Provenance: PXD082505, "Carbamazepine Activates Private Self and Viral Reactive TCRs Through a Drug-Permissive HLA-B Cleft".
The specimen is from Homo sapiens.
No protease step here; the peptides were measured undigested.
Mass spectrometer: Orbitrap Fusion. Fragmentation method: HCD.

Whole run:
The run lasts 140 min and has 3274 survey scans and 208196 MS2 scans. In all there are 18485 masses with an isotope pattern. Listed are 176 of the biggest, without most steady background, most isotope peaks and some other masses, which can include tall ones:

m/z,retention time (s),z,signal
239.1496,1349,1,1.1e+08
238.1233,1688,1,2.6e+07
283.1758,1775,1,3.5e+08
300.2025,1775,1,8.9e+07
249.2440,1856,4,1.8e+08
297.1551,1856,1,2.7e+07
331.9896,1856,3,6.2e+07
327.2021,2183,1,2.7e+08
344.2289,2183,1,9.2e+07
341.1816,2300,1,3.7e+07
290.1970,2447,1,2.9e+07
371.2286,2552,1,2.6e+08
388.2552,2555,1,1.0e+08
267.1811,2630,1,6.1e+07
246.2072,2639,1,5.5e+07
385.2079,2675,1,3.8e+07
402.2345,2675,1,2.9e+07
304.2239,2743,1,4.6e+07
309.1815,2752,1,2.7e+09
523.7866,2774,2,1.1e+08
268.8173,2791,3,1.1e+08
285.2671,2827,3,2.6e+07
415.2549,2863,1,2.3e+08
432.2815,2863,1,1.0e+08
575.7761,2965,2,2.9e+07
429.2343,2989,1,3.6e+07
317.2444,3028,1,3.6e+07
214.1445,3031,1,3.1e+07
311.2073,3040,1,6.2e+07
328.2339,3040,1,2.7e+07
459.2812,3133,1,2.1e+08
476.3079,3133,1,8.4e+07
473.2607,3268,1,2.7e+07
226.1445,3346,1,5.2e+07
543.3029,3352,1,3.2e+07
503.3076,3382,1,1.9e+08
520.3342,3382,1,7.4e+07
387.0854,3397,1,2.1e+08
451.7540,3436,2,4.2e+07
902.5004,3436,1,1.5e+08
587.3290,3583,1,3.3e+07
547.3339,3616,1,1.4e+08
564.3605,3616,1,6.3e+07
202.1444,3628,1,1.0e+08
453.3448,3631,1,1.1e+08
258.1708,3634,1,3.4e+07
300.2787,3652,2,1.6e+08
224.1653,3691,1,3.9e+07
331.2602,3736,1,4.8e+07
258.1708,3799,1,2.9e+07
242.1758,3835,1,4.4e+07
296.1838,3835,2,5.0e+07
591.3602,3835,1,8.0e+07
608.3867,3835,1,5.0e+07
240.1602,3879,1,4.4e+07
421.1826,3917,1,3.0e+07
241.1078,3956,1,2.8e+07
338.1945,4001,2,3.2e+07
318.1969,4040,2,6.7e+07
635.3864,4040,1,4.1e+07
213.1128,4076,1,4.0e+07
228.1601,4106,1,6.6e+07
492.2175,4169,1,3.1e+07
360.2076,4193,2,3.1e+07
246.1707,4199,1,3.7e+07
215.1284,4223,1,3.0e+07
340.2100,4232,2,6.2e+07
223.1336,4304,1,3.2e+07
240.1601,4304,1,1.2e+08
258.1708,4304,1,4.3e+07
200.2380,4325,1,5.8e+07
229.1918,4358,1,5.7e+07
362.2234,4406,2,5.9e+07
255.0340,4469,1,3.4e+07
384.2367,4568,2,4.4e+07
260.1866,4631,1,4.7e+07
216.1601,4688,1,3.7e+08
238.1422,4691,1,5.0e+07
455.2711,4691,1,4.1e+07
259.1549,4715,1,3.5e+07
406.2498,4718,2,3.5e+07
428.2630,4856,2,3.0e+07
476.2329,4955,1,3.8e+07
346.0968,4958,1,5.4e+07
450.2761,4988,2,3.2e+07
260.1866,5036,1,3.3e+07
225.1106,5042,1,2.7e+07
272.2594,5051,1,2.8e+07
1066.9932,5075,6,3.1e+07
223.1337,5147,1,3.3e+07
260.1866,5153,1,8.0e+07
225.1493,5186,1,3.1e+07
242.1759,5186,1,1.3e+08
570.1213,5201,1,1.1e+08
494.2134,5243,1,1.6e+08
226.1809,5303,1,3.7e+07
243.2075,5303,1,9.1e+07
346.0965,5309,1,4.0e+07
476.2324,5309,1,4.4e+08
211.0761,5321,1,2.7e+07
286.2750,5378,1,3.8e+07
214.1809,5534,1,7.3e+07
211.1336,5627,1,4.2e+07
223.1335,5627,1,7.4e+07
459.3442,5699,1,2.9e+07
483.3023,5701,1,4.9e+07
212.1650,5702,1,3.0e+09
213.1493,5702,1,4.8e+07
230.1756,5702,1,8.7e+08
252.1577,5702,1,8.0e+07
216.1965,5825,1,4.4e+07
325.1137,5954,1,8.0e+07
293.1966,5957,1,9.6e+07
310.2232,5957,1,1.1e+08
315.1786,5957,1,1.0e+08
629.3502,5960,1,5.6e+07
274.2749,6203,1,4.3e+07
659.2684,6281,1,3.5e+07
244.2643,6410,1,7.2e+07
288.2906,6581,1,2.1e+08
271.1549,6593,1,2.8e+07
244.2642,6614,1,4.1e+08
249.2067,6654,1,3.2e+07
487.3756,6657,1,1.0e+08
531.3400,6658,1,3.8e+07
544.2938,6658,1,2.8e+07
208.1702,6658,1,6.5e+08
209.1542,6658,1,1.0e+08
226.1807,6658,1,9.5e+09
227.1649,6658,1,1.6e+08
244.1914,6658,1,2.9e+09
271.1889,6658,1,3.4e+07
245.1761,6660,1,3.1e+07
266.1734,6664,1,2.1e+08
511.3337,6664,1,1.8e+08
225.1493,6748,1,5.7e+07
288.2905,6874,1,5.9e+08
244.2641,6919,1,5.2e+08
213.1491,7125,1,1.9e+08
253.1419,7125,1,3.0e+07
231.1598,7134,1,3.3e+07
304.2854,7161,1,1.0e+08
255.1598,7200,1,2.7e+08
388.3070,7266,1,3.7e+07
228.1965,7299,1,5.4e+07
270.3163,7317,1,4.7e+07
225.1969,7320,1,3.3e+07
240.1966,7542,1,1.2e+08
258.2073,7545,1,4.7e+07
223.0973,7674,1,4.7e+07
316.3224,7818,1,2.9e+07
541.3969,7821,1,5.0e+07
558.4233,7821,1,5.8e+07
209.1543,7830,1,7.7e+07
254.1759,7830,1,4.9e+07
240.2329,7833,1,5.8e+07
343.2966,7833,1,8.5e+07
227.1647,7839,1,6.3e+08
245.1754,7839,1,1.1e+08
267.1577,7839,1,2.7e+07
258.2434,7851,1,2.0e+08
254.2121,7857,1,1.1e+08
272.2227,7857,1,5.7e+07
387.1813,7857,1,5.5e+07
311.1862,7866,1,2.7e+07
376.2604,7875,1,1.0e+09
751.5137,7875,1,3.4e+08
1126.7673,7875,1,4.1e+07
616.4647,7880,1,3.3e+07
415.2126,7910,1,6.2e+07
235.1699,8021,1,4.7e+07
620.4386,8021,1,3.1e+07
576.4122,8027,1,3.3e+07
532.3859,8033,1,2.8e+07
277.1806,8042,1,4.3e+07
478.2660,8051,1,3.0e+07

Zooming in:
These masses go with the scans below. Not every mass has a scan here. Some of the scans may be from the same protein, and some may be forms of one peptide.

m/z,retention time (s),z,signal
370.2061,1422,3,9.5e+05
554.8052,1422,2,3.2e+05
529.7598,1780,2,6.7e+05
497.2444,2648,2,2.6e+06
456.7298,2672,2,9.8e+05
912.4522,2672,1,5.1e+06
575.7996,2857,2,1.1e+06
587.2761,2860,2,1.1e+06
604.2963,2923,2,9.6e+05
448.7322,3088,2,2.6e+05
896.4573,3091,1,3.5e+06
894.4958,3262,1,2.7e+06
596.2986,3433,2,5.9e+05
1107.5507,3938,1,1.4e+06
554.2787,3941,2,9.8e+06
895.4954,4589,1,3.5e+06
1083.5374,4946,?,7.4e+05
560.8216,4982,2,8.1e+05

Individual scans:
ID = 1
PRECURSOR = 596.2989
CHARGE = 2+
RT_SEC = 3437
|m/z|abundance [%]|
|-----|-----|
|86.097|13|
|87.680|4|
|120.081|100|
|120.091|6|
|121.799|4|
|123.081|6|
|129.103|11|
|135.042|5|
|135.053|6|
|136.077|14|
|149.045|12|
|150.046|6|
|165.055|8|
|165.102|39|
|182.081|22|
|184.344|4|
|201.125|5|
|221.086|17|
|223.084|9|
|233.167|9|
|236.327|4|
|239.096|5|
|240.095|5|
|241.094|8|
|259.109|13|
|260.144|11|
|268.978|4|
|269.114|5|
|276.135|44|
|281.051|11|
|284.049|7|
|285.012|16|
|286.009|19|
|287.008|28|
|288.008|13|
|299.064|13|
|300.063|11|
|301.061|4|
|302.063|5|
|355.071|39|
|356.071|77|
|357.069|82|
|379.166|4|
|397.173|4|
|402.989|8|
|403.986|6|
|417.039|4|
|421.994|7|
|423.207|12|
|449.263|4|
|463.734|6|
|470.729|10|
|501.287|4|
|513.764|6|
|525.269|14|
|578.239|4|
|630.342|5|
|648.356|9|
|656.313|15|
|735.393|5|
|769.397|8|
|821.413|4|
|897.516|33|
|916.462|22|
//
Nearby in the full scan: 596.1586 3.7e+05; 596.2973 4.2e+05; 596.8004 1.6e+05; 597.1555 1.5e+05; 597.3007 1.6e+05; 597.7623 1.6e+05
Possible identities: {"FQFIMKQSY": "high"}
Interpreted peaks: 182.081 -> y_1; 269.114 -> y_2; 397.173 -> y_3; 525.269 -> y_4; 656.313 -> y_5; 769.397 -> y_6; 916.462 -> y_7; 276.135 -> b_2; 423.207 -> b_3; 379.166 -> y_3-H2O; 513.764 -> y_8-H2O++; 259.109 -> b_2-NH3; 501.287 -> int. IMKQ; 86.097 -> imm. L/I; 120.081 -> imm. F; 136.077 -> imm. Y

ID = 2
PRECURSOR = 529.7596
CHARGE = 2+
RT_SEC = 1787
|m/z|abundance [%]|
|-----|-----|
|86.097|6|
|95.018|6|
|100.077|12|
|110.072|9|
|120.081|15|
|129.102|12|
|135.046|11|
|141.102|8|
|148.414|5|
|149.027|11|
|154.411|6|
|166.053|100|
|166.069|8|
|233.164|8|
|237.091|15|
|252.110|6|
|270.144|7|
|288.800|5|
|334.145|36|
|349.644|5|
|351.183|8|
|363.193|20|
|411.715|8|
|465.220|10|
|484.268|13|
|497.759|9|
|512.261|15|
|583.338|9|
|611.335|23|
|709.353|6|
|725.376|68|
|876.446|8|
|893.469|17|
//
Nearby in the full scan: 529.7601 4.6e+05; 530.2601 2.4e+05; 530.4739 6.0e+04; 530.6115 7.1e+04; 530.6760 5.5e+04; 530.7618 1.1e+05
Possible identities: {"FINHVNPAM(ox)": "high"}
Interpreted peaks: 166.053 -> y_1; 237.091 -> y_2; 334.145 -> y_3; 512.261 -> b_4; 611.335 -> b_5; 725.376 -> b_6; 363.193 -> b_6++; 411.715 -> b_7++; 893.469 -> b_8; 270.144 -> y_3-CH4SO; 876.446 -> b_8-NH3; 233.164 -> a_2; 484.268 -> a_4; 583.338 -> a_5; 497.759 -> prec-CH4SO++; 252.110 -> int. NH; 465.220 -> int. NHVN; 86.097 -> imm. L/I; 110.072 -> imm. H; 120.081 -> imm. F

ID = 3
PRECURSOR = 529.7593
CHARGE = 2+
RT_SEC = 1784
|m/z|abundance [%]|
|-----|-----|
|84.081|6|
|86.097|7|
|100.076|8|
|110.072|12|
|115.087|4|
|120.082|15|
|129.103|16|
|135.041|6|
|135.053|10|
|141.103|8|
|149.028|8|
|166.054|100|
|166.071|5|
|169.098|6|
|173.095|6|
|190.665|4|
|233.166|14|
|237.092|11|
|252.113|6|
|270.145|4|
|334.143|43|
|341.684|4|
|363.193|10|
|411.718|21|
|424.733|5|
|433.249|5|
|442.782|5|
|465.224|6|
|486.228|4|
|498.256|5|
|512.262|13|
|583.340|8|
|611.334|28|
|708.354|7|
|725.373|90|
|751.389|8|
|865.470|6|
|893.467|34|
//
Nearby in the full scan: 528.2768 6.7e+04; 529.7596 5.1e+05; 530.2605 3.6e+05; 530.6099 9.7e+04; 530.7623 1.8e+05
The same precursor as scan 2 and at about the same time. Shared peaks include that scan's b_5, b_6, b_6++, b_7++, b_8, y_1, y_2 and y_3.
Possible identities: {"FINHVNPAM(ox)": "high"}
Interpreted peaks: 166.054 -> y_1; 237.092 -> y_2; 334.143 -> y_3; 512.262 -> b_4; 611.334 -> b_5; 725.373 -> b_6; 363.193 -> b_6++; 411.718 -> b_7++; 893.467 -> b_8; 270.145 -> y_3-CH4SO; 708.354 -> b_6-NH3; 233.166 -> a_2; 583.340 -> a_5; 865.470 -> a_8; 141.103 -> int. PA-CO; 169.098 -> int. PA; 465.224 -> int. NHVN; 86.097 -> imm. L/I; 110.072 -> imm. H; 120.082 -> imm. F

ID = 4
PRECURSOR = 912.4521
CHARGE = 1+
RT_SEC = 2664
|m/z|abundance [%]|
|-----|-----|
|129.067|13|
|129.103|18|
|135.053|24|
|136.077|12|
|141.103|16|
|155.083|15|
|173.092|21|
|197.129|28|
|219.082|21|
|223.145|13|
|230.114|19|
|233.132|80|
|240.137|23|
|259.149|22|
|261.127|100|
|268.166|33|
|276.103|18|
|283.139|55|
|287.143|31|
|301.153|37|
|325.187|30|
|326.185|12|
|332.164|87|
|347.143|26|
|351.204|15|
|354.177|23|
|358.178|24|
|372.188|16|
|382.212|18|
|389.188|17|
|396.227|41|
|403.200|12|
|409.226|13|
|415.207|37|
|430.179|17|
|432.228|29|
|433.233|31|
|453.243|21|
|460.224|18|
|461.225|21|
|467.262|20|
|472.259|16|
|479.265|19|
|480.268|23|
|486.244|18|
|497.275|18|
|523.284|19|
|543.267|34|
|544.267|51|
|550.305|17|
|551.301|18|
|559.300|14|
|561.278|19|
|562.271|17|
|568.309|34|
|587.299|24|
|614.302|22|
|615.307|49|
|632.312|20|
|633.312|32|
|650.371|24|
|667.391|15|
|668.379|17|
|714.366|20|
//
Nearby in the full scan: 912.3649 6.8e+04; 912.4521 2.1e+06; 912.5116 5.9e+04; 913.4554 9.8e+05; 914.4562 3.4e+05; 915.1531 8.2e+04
Possible identities: {"M(ox)LAGATAVY": "high"}
Interpreted peaks: 453.243 -> y_4; 261.127 -> b_2; 332.164 -> b_3; 389.188 -> b_4; 460.224 -> b_5; 561.278 -> b_6; 632.312 -> b_7; 197.129 -> b_2-CH4SO; 268.166 -> b_3-CH4SO; 325.187 -> b_4-CH4SO; 396.227 -> b_5-CH4SO; 497.275 -> b_6-CH4SO; 543.267 -> b_6-H2O; 614.302 -> b_7-H2O; 233.132 -> a_2; 432.228 -> a_5; 230.114 -> int. GAT; 301.153 -> int. AGAT; 136.077 -> imm. Y

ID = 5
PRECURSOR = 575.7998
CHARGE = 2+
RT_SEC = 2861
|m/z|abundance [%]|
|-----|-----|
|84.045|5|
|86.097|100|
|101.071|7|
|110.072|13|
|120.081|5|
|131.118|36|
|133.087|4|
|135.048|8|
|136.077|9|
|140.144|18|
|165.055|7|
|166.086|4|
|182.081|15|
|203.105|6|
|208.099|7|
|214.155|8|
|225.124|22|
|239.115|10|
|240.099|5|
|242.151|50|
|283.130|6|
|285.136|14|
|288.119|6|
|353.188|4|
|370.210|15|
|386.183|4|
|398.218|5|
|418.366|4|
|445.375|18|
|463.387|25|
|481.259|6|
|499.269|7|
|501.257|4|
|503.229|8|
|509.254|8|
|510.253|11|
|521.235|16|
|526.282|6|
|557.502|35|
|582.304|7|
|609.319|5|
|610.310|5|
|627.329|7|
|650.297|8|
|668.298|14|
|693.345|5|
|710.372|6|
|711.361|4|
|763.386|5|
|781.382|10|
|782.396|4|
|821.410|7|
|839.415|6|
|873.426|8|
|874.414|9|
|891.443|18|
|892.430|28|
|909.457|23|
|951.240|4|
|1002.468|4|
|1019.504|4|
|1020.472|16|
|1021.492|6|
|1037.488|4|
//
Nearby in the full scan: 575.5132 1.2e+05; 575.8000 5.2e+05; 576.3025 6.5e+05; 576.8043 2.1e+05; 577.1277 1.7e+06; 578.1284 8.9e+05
Possible identities: {"IQQIFHTTY": "high"}
Interpreted peaks: 182.081 -> y_1; 283.130 -> y_2; 521.235 -> y_4; 668.298 -> y_5; 781.382 -> y_6; 909.457 -> y_7; 1037.488 -> y_8; 242.151 -> b_2; 370.210 -> b_3; 503.229 -> y_4-H2O; 650.297 -> y_5-H2O; 763.386 -> y_6-H2O; 891.443 -> y_7-H2O; 892.430 -> y_7-NH3; 1019.504 -> y_8-H2O; 1020.472 -> y_8-NH3; 510.253 -> y_8-H2O++; 225.124 -> b_2-NH3; 353.188 -> b_3-NH3; 214.155 -> a_2; 239.115 -> int. HT; 285.136 -> int. FH; 386.183 -> int. FHT; 398.218 -> int. IFH; 499.269 -> int. IFHT; 84.045 -> imm. Q-NH3; 86.097 -> imm. L/I; 101.071 -> imm. Q; 110.072 -> imm. H; 120.081 -> imm. F; 136.077 -> imm. Y

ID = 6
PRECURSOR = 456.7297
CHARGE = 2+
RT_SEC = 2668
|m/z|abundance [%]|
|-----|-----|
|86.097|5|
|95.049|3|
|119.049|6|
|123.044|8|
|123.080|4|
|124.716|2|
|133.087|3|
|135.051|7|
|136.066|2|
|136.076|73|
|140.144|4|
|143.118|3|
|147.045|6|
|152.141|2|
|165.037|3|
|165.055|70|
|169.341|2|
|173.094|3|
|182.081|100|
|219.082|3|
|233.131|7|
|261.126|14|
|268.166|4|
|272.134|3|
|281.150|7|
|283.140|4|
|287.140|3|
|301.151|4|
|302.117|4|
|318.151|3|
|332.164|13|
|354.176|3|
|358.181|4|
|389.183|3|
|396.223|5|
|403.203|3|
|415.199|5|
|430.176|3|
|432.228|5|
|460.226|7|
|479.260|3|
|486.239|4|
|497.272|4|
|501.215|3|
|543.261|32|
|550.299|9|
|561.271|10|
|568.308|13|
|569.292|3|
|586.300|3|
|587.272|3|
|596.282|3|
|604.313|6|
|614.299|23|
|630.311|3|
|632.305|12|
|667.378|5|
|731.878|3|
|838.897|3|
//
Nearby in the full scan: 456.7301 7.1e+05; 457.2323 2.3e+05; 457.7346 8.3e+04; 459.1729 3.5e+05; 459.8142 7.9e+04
Same neutral mass as scan 4, at another charge and at about the same time. The peaks in common include that scan's b_2, b_3, b_4, b_5, b_6 and b_7.
Possible identities: {"M(ox)LAGATAVY": "high"}
Interpreted peaks: 182.081 -> y_1; 281.150 -> y_2; 261.126 -> b_2; 332.164 -> b_3; 389.183 -> b_4; 460.226 -> b_5; 561.271 -> b_6; 632.305 -> b_7; 268.166 -> b_3-CH4SO; 396.223 -> b_5-CH4SO; 497.272 -> b_6-CH4SO; 543.261 -> b_6-H2O; 568.308 -> b_7-CH4SO; 614.299 -> b_7-H2O; 667.378 -> b_8-CH4SO; 233.131 -> a_2; 432.228 -> a_5; 604.313 -> a_7; 173.094 -> int. AT; 301.151 -> int. AGAT; 86.097 -> imm. L/I; 136.076 -> imm. Y

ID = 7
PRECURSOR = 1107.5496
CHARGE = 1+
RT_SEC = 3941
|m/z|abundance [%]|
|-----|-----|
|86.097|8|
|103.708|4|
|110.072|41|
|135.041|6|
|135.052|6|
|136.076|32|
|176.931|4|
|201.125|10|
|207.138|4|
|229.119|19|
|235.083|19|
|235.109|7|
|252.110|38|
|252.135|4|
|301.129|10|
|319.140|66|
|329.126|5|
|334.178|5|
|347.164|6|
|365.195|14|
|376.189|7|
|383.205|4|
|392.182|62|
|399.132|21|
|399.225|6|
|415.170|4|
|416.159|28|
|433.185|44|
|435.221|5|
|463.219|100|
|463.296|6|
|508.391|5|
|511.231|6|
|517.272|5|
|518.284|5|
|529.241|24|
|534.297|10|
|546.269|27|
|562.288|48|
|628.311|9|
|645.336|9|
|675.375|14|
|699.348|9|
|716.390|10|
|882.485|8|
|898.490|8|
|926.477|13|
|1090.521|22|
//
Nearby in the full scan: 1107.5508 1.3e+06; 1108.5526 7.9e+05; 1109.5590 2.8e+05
Possible identities: {"DLYAVINHY": "high"}
Interpreted peaks: 319.140 -> y_2; 433.185 -> y_3; 546.269 -> y_4; 645.336 -> y_5; 229.119 -> b_2; 392.182 -> b_3; 463.219 -> b_4; 562.288 -> b_5; 675.375 -> b_6; 926.477 -> b_8; 301.129 -> y_2-H2O; 529.241 -> y_4-NH3; 628.311 -> y_5-NH3; 699.348 -> y_6-NH3; 201.125 -> a_2; 534.297 -> a_5; 1090.521 -> prec-NH3; 235.109 -> int. YA; 252.110 -> int. NH; 334.178 -> int. YAV; 365.195 -> int. INH; 86.097 -> imm. L/I; 110.072 -> imm. H; 136.076 -> imm. Y

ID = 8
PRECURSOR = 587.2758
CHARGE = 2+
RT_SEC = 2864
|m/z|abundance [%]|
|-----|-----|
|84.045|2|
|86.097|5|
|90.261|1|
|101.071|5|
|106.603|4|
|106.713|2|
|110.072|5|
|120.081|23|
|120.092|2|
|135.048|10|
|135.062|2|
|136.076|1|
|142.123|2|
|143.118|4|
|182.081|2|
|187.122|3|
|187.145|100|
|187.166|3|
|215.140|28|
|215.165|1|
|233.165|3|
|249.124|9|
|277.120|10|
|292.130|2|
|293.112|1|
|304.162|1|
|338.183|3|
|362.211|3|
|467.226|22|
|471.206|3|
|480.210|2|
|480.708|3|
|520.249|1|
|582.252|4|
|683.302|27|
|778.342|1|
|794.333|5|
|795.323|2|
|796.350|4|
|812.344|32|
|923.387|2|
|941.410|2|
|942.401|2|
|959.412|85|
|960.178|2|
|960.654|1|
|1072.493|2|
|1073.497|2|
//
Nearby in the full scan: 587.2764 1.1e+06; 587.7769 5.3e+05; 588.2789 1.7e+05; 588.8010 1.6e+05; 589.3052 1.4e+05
Possible identities: {"TLFETDERY": "high"}
Interpreted peaks: 182.081 -> y_1; 338.183 -> y_2; 467.226 -> y_3; 582.252 -> y_4; 683.302 -> y_5; 812.344 -> y_6; 959.412 -> y_7; 480.210 -> y_7++; 1072.493 -> y_8; 215.140 -> b_2; 362.211 -> b_3; 794.333 -> y_6-H2O; 795.323 -> y_6-NH3; 941.410 -> y_7-H2O; 471.206 -> y_7-H2O++; 187.145 -> a_2; 249.124 -> int. FE-CO; 277.120 -> int. FE; 84.045 -> imm. E-H2O; 86.097 -> imm. L/I; 120.081 -> imm. F; 136.076 -> imm. Y; 1073.497 -> y_8 iso1

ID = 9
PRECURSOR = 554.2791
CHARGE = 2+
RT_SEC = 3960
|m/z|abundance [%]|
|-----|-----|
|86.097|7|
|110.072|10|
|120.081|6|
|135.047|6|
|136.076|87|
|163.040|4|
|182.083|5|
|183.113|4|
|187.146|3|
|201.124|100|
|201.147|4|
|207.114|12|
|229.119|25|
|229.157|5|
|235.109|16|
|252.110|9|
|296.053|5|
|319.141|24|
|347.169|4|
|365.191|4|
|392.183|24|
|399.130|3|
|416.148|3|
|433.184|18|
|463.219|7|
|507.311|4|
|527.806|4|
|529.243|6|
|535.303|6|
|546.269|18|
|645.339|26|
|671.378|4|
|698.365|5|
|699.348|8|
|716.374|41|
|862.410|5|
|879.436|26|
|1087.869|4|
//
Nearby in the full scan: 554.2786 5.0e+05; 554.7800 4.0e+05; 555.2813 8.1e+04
The same neutral mass as scan 7, at another charge and at about the same time. Recurring here: that scan's b_2, b_3, b_4, y_2, y_3, y_4 and y_5.
Possible identities: {"DLYAVINHY": "high"}
Interpreted peaks: 182.083 -> y_1; 319.141 -> y_2; 433.184 -> y_3; 546.269 -> y_4; 645.339 -> y_5; 716.374 -> y_6; 879.436 -> y_7; 229.119 -> b_2; 392.183 -> b_3; 463.219 -> b_4; 529.243 -> y_4-NH3; 699.348 -> y_6-NH3; 862.410 -> y_7-NH3; 201.124 -> a_2; 207.114 -> int. YA-CO; 235.109 -> int. YA; 252.110 -> int. NH; 86.097 -> imm. L/I; 110.072 -> imm. H; 136.076 -> imm. Y

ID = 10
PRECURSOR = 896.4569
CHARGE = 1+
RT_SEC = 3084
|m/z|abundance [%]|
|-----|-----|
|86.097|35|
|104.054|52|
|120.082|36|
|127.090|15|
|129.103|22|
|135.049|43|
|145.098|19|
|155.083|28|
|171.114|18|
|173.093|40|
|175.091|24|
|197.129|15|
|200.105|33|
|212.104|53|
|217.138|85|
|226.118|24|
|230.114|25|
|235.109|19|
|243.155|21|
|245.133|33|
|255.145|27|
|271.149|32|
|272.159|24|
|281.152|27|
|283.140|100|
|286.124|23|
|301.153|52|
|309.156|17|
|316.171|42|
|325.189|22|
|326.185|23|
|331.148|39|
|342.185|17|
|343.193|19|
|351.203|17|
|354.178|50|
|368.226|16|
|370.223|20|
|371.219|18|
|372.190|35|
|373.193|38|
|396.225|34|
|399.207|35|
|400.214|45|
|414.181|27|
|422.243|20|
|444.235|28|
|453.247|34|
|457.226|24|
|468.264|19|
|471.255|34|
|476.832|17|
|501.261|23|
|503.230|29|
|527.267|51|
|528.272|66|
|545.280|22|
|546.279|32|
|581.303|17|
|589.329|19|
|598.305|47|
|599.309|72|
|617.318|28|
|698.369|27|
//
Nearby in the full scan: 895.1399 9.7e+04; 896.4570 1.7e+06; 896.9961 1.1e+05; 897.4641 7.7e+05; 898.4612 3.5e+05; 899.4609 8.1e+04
Against scan 4, the neutral mass is about 16.00 Da lighter. Shifted by that mass: scan 4's b_2 to 245.133, b_3 to 316.171, b_4 to 373.193, b_5 to 444.235, b_6 to 545.280.
Possible identities: {"MLAGATAVY": "high"}
Interpreted peaks: 281.152 -> y_2; 581.303 -> y_6; 245.133 -> b_2; 316.171 -> b_3; 373.193 -> b_4; 444.235 -> b_5; 545.280 -> b_6; 527.267 -> b_6-H2O; 598.305 -> b_7-H2O; 217.138 -> a_2; 200.105 -> int. AGA; 212.104 -> int. GAT-H2O; 230.114 -> int. GAT; 301.153 -> int. AGAT; 86.097 -> imm. L/I; 104.054 -> imm. M

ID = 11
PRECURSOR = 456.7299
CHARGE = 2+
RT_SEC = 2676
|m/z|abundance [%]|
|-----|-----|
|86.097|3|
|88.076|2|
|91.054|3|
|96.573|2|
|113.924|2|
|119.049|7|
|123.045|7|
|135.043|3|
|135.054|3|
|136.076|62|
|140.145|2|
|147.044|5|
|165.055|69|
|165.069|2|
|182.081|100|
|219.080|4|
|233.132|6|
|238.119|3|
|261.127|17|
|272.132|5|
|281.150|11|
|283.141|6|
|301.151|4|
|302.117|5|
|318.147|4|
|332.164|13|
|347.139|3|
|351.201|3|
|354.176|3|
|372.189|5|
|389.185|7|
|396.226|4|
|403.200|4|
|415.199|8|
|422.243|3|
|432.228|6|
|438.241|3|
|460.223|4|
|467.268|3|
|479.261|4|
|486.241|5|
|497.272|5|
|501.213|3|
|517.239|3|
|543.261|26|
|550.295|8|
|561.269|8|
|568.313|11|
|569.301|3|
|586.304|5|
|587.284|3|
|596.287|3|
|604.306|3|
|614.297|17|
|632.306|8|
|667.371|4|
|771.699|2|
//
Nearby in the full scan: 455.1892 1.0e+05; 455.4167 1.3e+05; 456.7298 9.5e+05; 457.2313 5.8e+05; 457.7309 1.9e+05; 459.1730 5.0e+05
Same precursor as scan 6 and at about the same time. The peaks in common include scan 6's b_2, b_3, b_4, b_5, b_6, b_7, y_1 and y_2.
Possible identities: {"M(ox)LAGATAVY": "high"}
Interpreted peaks: 182.081 -> y_1; 281.150 -> y_2; 261.127 -> b_2; 332.164 -> b_3; 389.185 -> b_4; 460.223 -> b_5; 561.269 -> b_6; 632.306 -> b_7; 396.226 -> b_5-CH4SO; 497.272 -> b_6-CH4SO; 543.261 -> b_6-H2O; 568.313 -> b_7-CH4SO; 614.297 -> b_7-H2O; 233.132 -> a_2; 432.228 -> a_5; 301.151 -> int. AGAT; 86.097 -> imm. L/I; 136.076 -> imm. Y

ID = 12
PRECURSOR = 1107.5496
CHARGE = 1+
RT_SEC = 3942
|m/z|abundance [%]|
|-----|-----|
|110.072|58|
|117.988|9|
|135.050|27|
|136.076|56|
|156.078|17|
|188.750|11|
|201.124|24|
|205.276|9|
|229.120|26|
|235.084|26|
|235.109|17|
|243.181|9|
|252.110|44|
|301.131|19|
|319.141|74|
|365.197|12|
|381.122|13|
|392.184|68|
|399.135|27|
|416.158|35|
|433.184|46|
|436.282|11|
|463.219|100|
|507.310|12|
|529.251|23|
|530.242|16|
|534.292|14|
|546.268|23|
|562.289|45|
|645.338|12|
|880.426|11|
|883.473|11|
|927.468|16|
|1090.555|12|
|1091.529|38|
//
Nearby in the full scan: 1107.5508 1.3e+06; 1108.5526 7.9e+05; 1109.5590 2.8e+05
Same precursor as scan 7 and at about the same time. Recurring here: that scan's b_2, b_3, b_4, b_5, y_2, y_3, y_4 and y_5.
Possible identities: {"DLYAVINHY": "high"}
Interpreted peaks: 319.141 -> y_2; 433.184 -> y_3; 546.268 -> y_4; 645.338 -> y_5; 229.120 -> b_2; 392.184 -> b_3; 463.219 -> b_4; 562.289 -> b_5; 301.131 -> y_2-H2O; 201.124 -> a_2; 534.292 -> a_5; 235.109 -> int. YA; 252.110 -> int. NH; 365.197 -> int. INH; 110.072 -> imm. H; 136.076 -> imm. Y

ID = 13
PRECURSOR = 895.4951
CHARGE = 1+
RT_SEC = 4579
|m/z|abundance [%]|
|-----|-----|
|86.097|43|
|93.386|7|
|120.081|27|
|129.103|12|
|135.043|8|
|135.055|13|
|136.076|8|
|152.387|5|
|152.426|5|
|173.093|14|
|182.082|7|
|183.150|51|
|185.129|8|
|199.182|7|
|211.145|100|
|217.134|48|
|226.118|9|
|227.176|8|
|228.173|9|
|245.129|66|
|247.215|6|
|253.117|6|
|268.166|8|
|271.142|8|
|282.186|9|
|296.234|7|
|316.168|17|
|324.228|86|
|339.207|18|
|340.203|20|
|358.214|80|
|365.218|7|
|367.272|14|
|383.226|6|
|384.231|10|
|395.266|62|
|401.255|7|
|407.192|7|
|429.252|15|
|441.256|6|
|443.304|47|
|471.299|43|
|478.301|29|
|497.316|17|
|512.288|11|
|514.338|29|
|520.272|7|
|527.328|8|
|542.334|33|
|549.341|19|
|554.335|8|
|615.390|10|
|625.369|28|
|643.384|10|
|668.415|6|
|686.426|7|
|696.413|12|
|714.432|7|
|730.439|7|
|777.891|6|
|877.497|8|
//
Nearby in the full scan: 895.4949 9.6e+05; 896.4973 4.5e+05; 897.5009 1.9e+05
Possible identities: {"FPLLATAY": "high"}
Interpreted peaks: 182.082 -> y_1; 253.117 -> y_2; 245.129 -> b_2; 358.214 -> b_3; 471.299 -> b_4; 542.334 -> b_5; 643.384 -> b_6; 407.192 -> y_4-H2O; 625.369 -> b_6-H2O; 696.413 -> b_7-H2O; 217.134 -> a_2; 443.304 -> a_4; 514.338 -> a_5; 615.390 -> a_6; 324.228 -> int. PLL; 395.266 -> int. PLLA; 86.097 -> imm. L/I; 120.081 -> imm. F; 136.076 -> imm. Y

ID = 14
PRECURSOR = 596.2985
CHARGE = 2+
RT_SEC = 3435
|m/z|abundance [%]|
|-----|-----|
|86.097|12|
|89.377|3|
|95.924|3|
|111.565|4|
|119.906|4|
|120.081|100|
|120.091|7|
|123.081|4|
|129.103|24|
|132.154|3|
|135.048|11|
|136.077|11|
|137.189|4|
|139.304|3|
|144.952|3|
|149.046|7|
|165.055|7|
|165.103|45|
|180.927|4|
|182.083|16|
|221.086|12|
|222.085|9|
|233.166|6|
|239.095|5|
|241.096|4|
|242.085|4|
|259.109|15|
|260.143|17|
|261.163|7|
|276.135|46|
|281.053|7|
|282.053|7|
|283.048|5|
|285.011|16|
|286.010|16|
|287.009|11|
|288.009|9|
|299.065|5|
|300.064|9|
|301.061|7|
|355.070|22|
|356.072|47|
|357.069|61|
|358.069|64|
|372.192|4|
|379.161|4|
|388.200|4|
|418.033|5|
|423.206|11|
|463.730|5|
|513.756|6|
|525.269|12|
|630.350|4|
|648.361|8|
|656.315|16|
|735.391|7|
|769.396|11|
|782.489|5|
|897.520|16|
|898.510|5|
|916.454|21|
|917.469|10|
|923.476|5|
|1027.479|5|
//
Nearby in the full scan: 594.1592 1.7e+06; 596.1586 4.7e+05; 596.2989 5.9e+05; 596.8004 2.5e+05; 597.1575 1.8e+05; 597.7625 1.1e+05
The same precursor as scan 1 and at about the same time. Shared peaks include scan 1's b_2, b_3, y_1, y_4, y_5, y_6 and y_7.
Possible identities: {"FQFIMKQSY": "high"}
Interpreted peaks: 182.083 -> y_1; 525.269 -> y_4; 656.315 -> y_5; 769.396 -> y_6; 916.454 -> y_7; 276.135 -> b_2; 423.206 -> b_3; 923.476 -> b_7; 379.161 -> y_3-H2O; 1027.479 -> y_8-NH3; 513.756 -> y_8-H2O++; 259.109 -> b_2-NH3; 86.097 -> imm. L/I; 120.081 -> imm. F; 136.077 -> imm. Y

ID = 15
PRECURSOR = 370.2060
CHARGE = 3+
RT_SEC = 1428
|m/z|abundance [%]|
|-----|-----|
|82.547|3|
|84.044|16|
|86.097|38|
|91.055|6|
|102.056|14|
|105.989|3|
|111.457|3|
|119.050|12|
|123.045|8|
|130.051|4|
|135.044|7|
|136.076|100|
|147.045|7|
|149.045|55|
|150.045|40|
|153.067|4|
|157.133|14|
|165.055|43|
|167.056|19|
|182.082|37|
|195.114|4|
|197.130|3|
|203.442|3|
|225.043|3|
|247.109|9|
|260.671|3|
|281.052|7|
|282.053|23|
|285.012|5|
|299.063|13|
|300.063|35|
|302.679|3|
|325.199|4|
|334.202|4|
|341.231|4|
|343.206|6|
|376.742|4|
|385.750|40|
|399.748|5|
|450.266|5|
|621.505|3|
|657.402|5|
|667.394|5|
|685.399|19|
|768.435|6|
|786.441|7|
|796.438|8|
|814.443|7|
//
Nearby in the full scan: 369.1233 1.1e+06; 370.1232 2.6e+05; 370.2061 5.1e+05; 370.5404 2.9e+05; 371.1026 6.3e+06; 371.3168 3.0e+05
Possible identities: {"ALRKSEIEY": "fairly high", "ASRKELLEY": "very low"}
More than one peptide fits the precursor and some of the fragments.
Interpreted peaks (first sequence): 182.082 -> y_1; 341.231 -> b_3; 685.399 -> b_6; 343.206 -> b_6++; 399.748 -> b_7++; 667.394 -> b_6-H2O; 334.202 -> b_6-H2O++; 157.133 -> a_2; 657.402 -> a_6; 84.044 -> imm. E-H2O; 86.097 -> imm. L/I; 102.056 -> imm. E; 136.076 -> imm. Y

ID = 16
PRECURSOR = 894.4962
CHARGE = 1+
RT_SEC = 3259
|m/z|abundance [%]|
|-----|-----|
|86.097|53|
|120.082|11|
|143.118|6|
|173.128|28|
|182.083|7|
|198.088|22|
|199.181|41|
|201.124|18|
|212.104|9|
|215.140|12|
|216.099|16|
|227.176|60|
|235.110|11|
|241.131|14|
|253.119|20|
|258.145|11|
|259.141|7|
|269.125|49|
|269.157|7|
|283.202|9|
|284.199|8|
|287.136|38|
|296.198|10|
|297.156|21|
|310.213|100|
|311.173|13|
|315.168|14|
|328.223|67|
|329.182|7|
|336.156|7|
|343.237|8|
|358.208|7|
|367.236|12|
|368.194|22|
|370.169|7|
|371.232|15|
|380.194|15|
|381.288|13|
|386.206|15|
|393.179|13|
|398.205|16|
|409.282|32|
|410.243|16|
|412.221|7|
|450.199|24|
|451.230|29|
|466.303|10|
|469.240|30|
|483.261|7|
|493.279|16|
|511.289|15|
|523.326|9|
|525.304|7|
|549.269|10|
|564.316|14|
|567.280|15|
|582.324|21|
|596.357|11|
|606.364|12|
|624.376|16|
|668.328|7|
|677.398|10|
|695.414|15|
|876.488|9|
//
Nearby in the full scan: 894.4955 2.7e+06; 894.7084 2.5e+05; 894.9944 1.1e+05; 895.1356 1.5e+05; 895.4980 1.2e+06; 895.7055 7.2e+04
Possible identities: {"ILTVGGTAY": "high"}
Interpreted peaks: 182.083 -> y_1; 253.119 -> y_2; 567.280 -> y_6; 668.328 -> y_7; 227.176 -> b_2; 328.223 -> b_3; 235.110 -> y_2-H2O; 336.156 -> y_3-H2O; 393.179 -> y_4-H2O; 450.199 -> y_5-H2O; 549.269 -> y_6-H2O; 409.282 -> b_4-H2O; 466.303 -> b_5-H2O; 523.326 -> b_6-H2O; 624.376 -> b_7-H2O; 695.414 -> b_8-H2O; 199.181 -> a_2; 876.488 -> prec-H2O; 198.088 -> int. GGT-H2O; 216.099 -> int. GGT; 258.145 -> int. TVG; 287.136 -> int. GGTA; 315.168 -> int. TVGG; 371.232 -> int. LTVG; 86.097 -> imm. L/I

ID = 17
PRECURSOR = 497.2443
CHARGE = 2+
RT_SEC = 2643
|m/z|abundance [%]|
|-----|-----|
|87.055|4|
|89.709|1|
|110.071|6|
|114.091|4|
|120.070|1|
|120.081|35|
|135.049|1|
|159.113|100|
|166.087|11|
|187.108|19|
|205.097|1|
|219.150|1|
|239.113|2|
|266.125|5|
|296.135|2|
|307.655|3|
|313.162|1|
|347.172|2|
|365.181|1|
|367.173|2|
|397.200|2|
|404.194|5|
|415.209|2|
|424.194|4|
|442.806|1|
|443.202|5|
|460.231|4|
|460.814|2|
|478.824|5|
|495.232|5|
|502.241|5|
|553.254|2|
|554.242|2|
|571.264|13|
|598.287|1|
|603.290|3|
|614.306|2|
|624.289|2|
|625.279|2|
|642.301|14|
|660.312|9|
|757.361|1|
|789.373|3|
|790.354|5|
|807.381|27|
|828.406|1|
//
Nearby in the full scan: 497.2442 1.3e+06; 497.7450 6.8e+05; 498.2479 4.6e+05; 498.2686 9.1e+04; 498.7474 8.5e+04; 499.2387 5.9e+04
Possible identities: {"SVFGTHQAF": "high"}
Interpreted peaks: 166.087 -> y_1; 365.181 -> y_3; 502.241 -> y_4; 603.290 -> y_5; 660.312 -> y_6; 807.381 -> y_7; 404.194 -> y_7++; 187.108 -> b_2; 757.361 -> b_7; 828.406 -> b_8; 347.172 -> y_3-H2O; 642.301 -> y_6-H2O; 789.373 -> y_7-H2O; 790.354 -> y_7-NH3; 159.113 -> a_2; 205.097 -> int. FG; 239.113 -> int. TH; 266.125 -> int. HQ; 296.135 -> int. GTH; 367.173 -> int. THQ; 424.194 -> int. GTHQ; 443.202 -> int. FGTH; 110.071 -> imm. H; 120.081 -> imm. F

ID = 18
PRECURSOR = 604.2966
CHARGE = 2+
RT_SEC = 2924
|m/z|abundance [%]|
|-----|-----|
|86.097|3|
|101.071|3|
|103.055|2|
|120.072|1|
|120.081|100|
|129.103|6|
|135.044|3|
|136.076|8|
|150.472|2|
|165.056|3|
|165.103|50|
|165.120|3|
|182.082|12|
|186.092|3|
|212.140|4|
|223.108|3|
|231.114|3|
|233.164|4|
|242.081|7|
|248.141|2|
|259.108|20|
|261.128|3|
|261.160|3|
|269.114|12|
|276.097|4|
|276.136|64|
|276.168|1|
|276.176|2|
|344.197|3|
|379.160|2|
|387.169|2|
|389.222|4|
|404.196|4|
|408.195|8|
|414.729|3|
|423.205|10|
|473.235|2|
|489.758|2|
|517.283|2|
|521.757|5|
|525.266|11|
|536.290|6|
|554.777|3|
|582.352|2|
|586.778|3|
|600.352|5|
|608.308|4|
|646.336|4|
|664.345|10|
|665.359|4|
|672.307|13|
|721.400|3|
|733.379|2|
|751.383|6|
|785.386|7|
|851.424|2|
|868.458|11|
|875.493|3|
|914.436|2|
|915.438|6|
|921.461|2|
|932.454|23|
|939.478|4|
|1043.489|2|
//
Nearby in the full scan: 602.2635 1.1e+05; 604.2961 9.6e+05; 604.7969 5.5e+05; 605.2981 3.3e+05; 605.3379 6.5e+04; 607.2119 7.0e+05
Against scan 1, the neutral mass is about 16.00 Da heavier. Recurring here: scan 1's b_2, b_3, y_1, y_2 and y_4. Moved by the same mass: scan 1's y_5 to 672.307, y_6 to 785.386, y_7 to 932.454.
Possible identities: {"FQFIM(ox)KQSY": "high"}
Interpreted peaks: 182.082 -> y_1; 269.114 -> y_2; 525.266 -> y_4; 672.307 -> y_5; 785.386 -> y_6; 932.454 -> y_7; 276.136 -> b_2; 423.205 -> b_3; 536.290 -> b_4; 939.478 -> b_7; 379.160 -> y_3-H2O; 608.308 -> y_5-CH4SO; 868.458 -> y_7-CH4SO; 914.436 -> y_7-H2O; 915.438 -> y_7-NH3; 1043.489 -> y_8-NH3; 521.757 -> y_8-H2O++; 259.108 -> b_2-NH3; 921.461 -> b_7-H2O; 248.141 -> a_2; 233.164 -> int. FI-CO; 261.128 -> int. IM(ox); 261.160 -> int. FI; 344.197 -> int. KQS; 389.222 -> int. QFI; 404.196 -> int. M(ox)KQ; 408.195 -> int. FIM(ox); 517.283 -> int. IM(ox)KQ; 86.097 -> imm. L/I; 101.071 -> imm. Q; 120.081 -> imm. F; 136.076 -> imm. Y

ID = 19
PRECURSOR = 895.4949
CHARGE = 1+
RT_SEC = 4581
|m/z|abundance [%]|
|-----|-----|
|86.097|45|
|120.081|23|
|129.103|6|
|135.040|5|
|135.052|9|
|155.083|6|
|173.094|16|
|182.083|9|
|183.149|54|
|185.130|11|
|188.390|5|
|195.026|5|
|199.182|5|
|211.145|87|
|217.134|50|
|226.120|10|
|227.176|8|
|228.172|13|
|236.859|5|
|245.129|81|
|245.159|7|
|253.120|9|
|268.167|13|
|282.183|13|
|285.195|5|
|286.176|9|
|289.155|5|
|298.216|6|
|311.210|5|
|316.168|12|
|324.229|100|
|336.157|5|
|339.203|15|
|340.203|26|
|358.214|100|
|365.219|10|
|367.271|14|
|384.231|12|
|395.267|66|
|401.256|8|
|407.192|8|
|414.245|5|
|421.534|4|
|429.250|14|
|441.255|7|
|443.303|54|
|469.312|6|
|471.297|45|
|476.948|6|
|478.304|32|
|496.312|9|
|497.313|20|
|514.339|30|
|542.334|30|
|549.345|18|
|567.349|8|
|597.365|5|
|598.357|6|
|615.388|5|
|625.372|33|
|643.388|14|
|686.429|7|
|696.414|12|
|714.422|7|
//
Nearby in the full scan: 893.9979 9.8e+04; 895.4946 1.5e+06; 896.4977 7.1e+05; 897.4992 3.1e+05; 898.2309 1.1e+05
Same precursor as scan 13 and at about the same time. The peaks in common include that scan's b_2, b_3, b_4, b_5, b_6, y_1 and y_2.
Possible identities: {"FPLLATAY": "high"}
Interpreted peaks: 182.083 -> y_1; 253.120 -> y_2; 245.129 -> b_2; 358.214 -> b_3; 471.297 -> b_4; 542.334 -> b_5; 643.388 -> b_6; 714.422 -> b_7; 336.157 -> y_3-H2O; 407.192 -> y_4-H2O; 625.372 -> b_6-H2O; 696.414 -> b_7-H2O; 217.134 -> a_2; 443.303 -> a_4; 514.339 -> a_5; 615.388 -> a_6; 686.429 -> a_7; 268.167 -> int. LAT-H2O; 286.176 -> int. LAT; 298.216 -> int. LLA; 324.229 -> int. PLL; 395.267 -> int. PLLA; 496.312 -> int. PLLAT; 567.349 -> int. PLLATA; 86.097 -> imm. L/I; 120.081 -> imm. F

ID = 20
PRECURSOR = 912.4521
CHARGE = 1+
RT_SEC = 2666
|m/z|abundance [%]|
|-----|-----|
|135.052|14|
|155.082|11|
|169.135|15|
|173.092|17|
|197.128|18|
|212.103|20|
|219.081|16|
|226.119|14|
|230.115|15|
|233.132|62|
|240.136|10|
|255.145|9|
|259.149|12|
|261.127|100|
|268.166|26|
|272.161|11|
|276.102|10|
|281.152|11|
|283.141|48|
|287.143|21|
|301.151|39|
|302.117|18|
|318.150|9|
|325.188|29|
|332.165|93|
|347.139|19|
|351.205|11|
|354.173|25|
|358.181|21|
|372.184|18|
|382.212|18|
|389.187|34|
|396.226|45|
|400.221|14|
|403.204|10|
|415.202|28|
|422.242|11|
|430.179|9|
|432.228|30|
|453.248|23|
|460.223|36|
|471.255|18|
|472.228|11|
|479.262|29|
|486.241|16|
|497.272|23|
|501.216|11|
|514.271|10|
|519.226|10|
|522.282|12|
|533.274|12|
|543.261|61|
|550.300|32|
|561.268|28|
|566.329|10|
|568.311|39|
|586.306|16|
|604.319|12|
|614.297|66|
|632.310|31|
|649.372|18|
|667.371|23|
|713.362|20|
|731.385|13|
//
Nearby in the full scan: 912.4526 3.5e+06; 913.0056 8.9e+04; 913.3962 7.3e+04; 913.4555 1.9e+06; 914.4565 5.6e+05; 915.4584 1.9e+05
Same precursor as scan 4 and at about the same time. Shared peaks include that scan's b_2, b_3, b_4, b_5, b_6 and b_7.
Possible identities: {"M(ox)LAGATAVY": "high"}
Interpreted peaks: 281.152 -> y_2; 261.127 -> b_2; 332.165 -> b_3; 389.187 -> b_4; 460.223 -> b_5; 561.268 -> b_6; 632.310 -> b_7; 731.385 -> b_8; 197.128 -> b_2-CH4SO; 268.166 -> b_3-CH4SO; 325.188 -> b_4-CH4SO; 396.226 -> b_5-CH4SO; 497.272 -> b_6-CH4SO; 543.261 -> b_6-H2O; 568.311 -> b_7-CH4SO; 614.297 -> b_7-H2O; 713.362 -> b_8-H2O; 233.132 -> a_2; 432.228 -> a_5; 533.274 -> a_6; 604.319 -> a_7; 212.103 -> int. GAT-H2O; 230.115 -> int. GAT; 272.161 -> int. TAV; 301.151 -> int. AGAT

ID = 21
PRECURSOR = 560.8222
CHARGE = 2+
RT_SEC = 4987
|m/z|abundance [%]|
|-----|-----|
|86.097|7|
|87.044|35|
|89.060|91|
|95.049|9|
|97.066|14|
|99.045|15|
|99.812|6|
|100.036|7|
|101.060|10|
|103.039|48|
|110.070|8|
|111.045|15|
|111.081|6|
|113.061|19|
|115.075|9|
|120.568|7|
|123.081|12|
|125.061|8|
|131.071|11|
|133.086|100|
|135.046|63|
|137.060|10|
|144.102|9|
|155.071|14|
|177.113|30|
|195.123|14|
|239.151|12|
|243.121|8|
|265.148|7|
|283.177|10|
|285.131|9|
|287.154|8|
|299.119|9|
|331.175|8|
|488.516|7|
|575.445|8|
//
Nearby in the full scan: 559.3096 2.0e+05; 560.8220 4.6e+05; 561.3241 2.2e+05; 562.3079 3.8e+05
Possible identities: unidentified

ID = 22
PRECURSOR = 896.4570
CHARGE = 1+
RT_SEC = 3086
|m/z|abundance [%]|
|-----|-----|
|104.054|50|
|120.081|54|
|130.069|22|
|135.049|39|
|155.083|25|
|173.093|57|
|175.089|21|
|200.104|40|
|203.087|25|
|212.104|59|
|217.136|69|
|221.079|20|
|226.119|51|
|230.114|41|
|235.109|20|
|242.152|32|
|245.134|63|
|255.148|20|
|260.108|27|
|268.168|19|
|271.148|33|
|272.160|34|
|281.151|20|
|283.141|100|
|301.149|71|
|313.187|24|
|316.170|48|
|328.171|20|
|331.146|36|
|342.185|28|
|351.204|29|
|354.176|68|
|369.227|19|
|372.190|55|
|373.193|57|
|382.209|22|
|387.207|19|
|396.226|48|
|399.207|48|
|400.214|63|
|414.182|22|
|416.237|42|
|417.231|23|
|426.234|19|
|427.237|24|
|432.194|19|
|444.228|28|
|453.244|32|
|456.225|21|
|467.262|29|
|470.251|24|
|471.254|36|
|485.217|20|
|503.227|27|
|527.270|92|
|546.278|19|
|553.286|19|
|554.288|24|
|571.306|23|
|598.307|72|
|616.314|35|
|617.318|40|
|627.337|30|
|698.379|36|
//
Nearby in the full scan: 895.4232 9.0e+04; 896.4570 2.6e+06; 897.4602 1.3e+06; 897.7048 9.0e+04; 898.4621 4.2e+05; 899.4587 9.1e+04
The same precursor as scan 10 and at about the same time. The peaks in common include that scan's b_2, b_3, b_4, b_5 and y_2.
Possible identities: {"MLAGATAVY": "high"}
Interpreted peaks: 281.151 -> y_2; 245.134 -> b_2; 316.170 -> b_3; 373.193 -> b_4; 444.228 -> b_5; 616.314 -> b_7; 527.270 -> b_6-H2O; 598.307 -> b_7-H2O; 217.136 -> a_2; 416.237 -> a_5; 200.104 -> int. AGA; 212.104 -> int. GAT-H2O; 230.114 -> int. GAT; 242.152 -> int. LAG; 272.160 -> int. TAV; 301.149 -> int. AGAT; 313.187 -> int. LAGA; 104.054 -> imm. M

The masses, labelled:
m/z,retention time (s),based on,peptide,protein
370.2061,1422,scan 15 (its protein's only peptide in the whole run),ALRKSEIEY,RPL30 (rests on one peptide)
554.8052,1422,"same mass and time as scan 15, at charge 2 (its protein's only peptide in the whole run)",ALRKSEIEY,RPL30 (rests on one peptide)
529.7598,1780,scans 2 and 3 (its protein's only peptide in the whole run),FINHVNPAM(ox),ELMO1 (rests on one peptide)
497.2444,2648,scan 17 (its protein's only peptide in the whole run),SVFGTHQAF,DTX2 (rests on one peptide)
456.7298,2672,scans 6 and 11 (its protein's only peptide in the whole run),M(ox)LAGATAVY,RAD50 (rests on one peptide)
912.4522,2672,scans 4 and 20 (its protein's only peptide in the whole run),M(ox)LAGATAVY,RAD50 (rests on one peptide)
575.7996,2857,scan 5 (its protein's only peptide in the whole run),IQQIFHTTY,SLC16A7 (rests on one peptide)
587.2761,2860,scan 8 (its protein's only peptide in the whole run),TLFETDERY,MMADHC (rests on one peptide)
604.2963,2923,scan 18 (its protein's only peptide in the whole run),FQFIM(ox)KQSY,PIEZO2 (rests on one peptide)
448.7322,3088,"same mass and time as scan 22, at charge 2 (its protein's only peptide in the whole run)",MLAGATAVY,RAD50 (rests on one peptide)
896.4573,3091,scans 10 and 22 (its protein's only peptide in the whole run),MLAGATAVY,RAD50 (rests on one peptide)
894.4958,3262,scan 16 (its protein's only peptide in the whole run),ILTVGGTAY,COX7A2P2 (or a close relative) (rests on one peptide)
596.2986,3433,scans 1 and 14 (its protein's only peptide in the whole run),FQFIMKQSY,PIEZO2 (rests on one peptide)
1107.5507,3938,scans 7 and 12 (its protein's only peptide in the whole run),DLYAVINHY,USP19 (rests on one peptide)
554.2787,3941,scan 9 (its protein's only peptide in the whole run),DLYAVINHY,USP19 (rests on one peptide)
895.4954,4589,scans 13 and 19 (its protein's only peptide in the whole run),FPLLATAY,ACOX1 (rests on one peptide)
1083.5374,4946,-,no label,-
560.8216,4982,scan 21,no label,-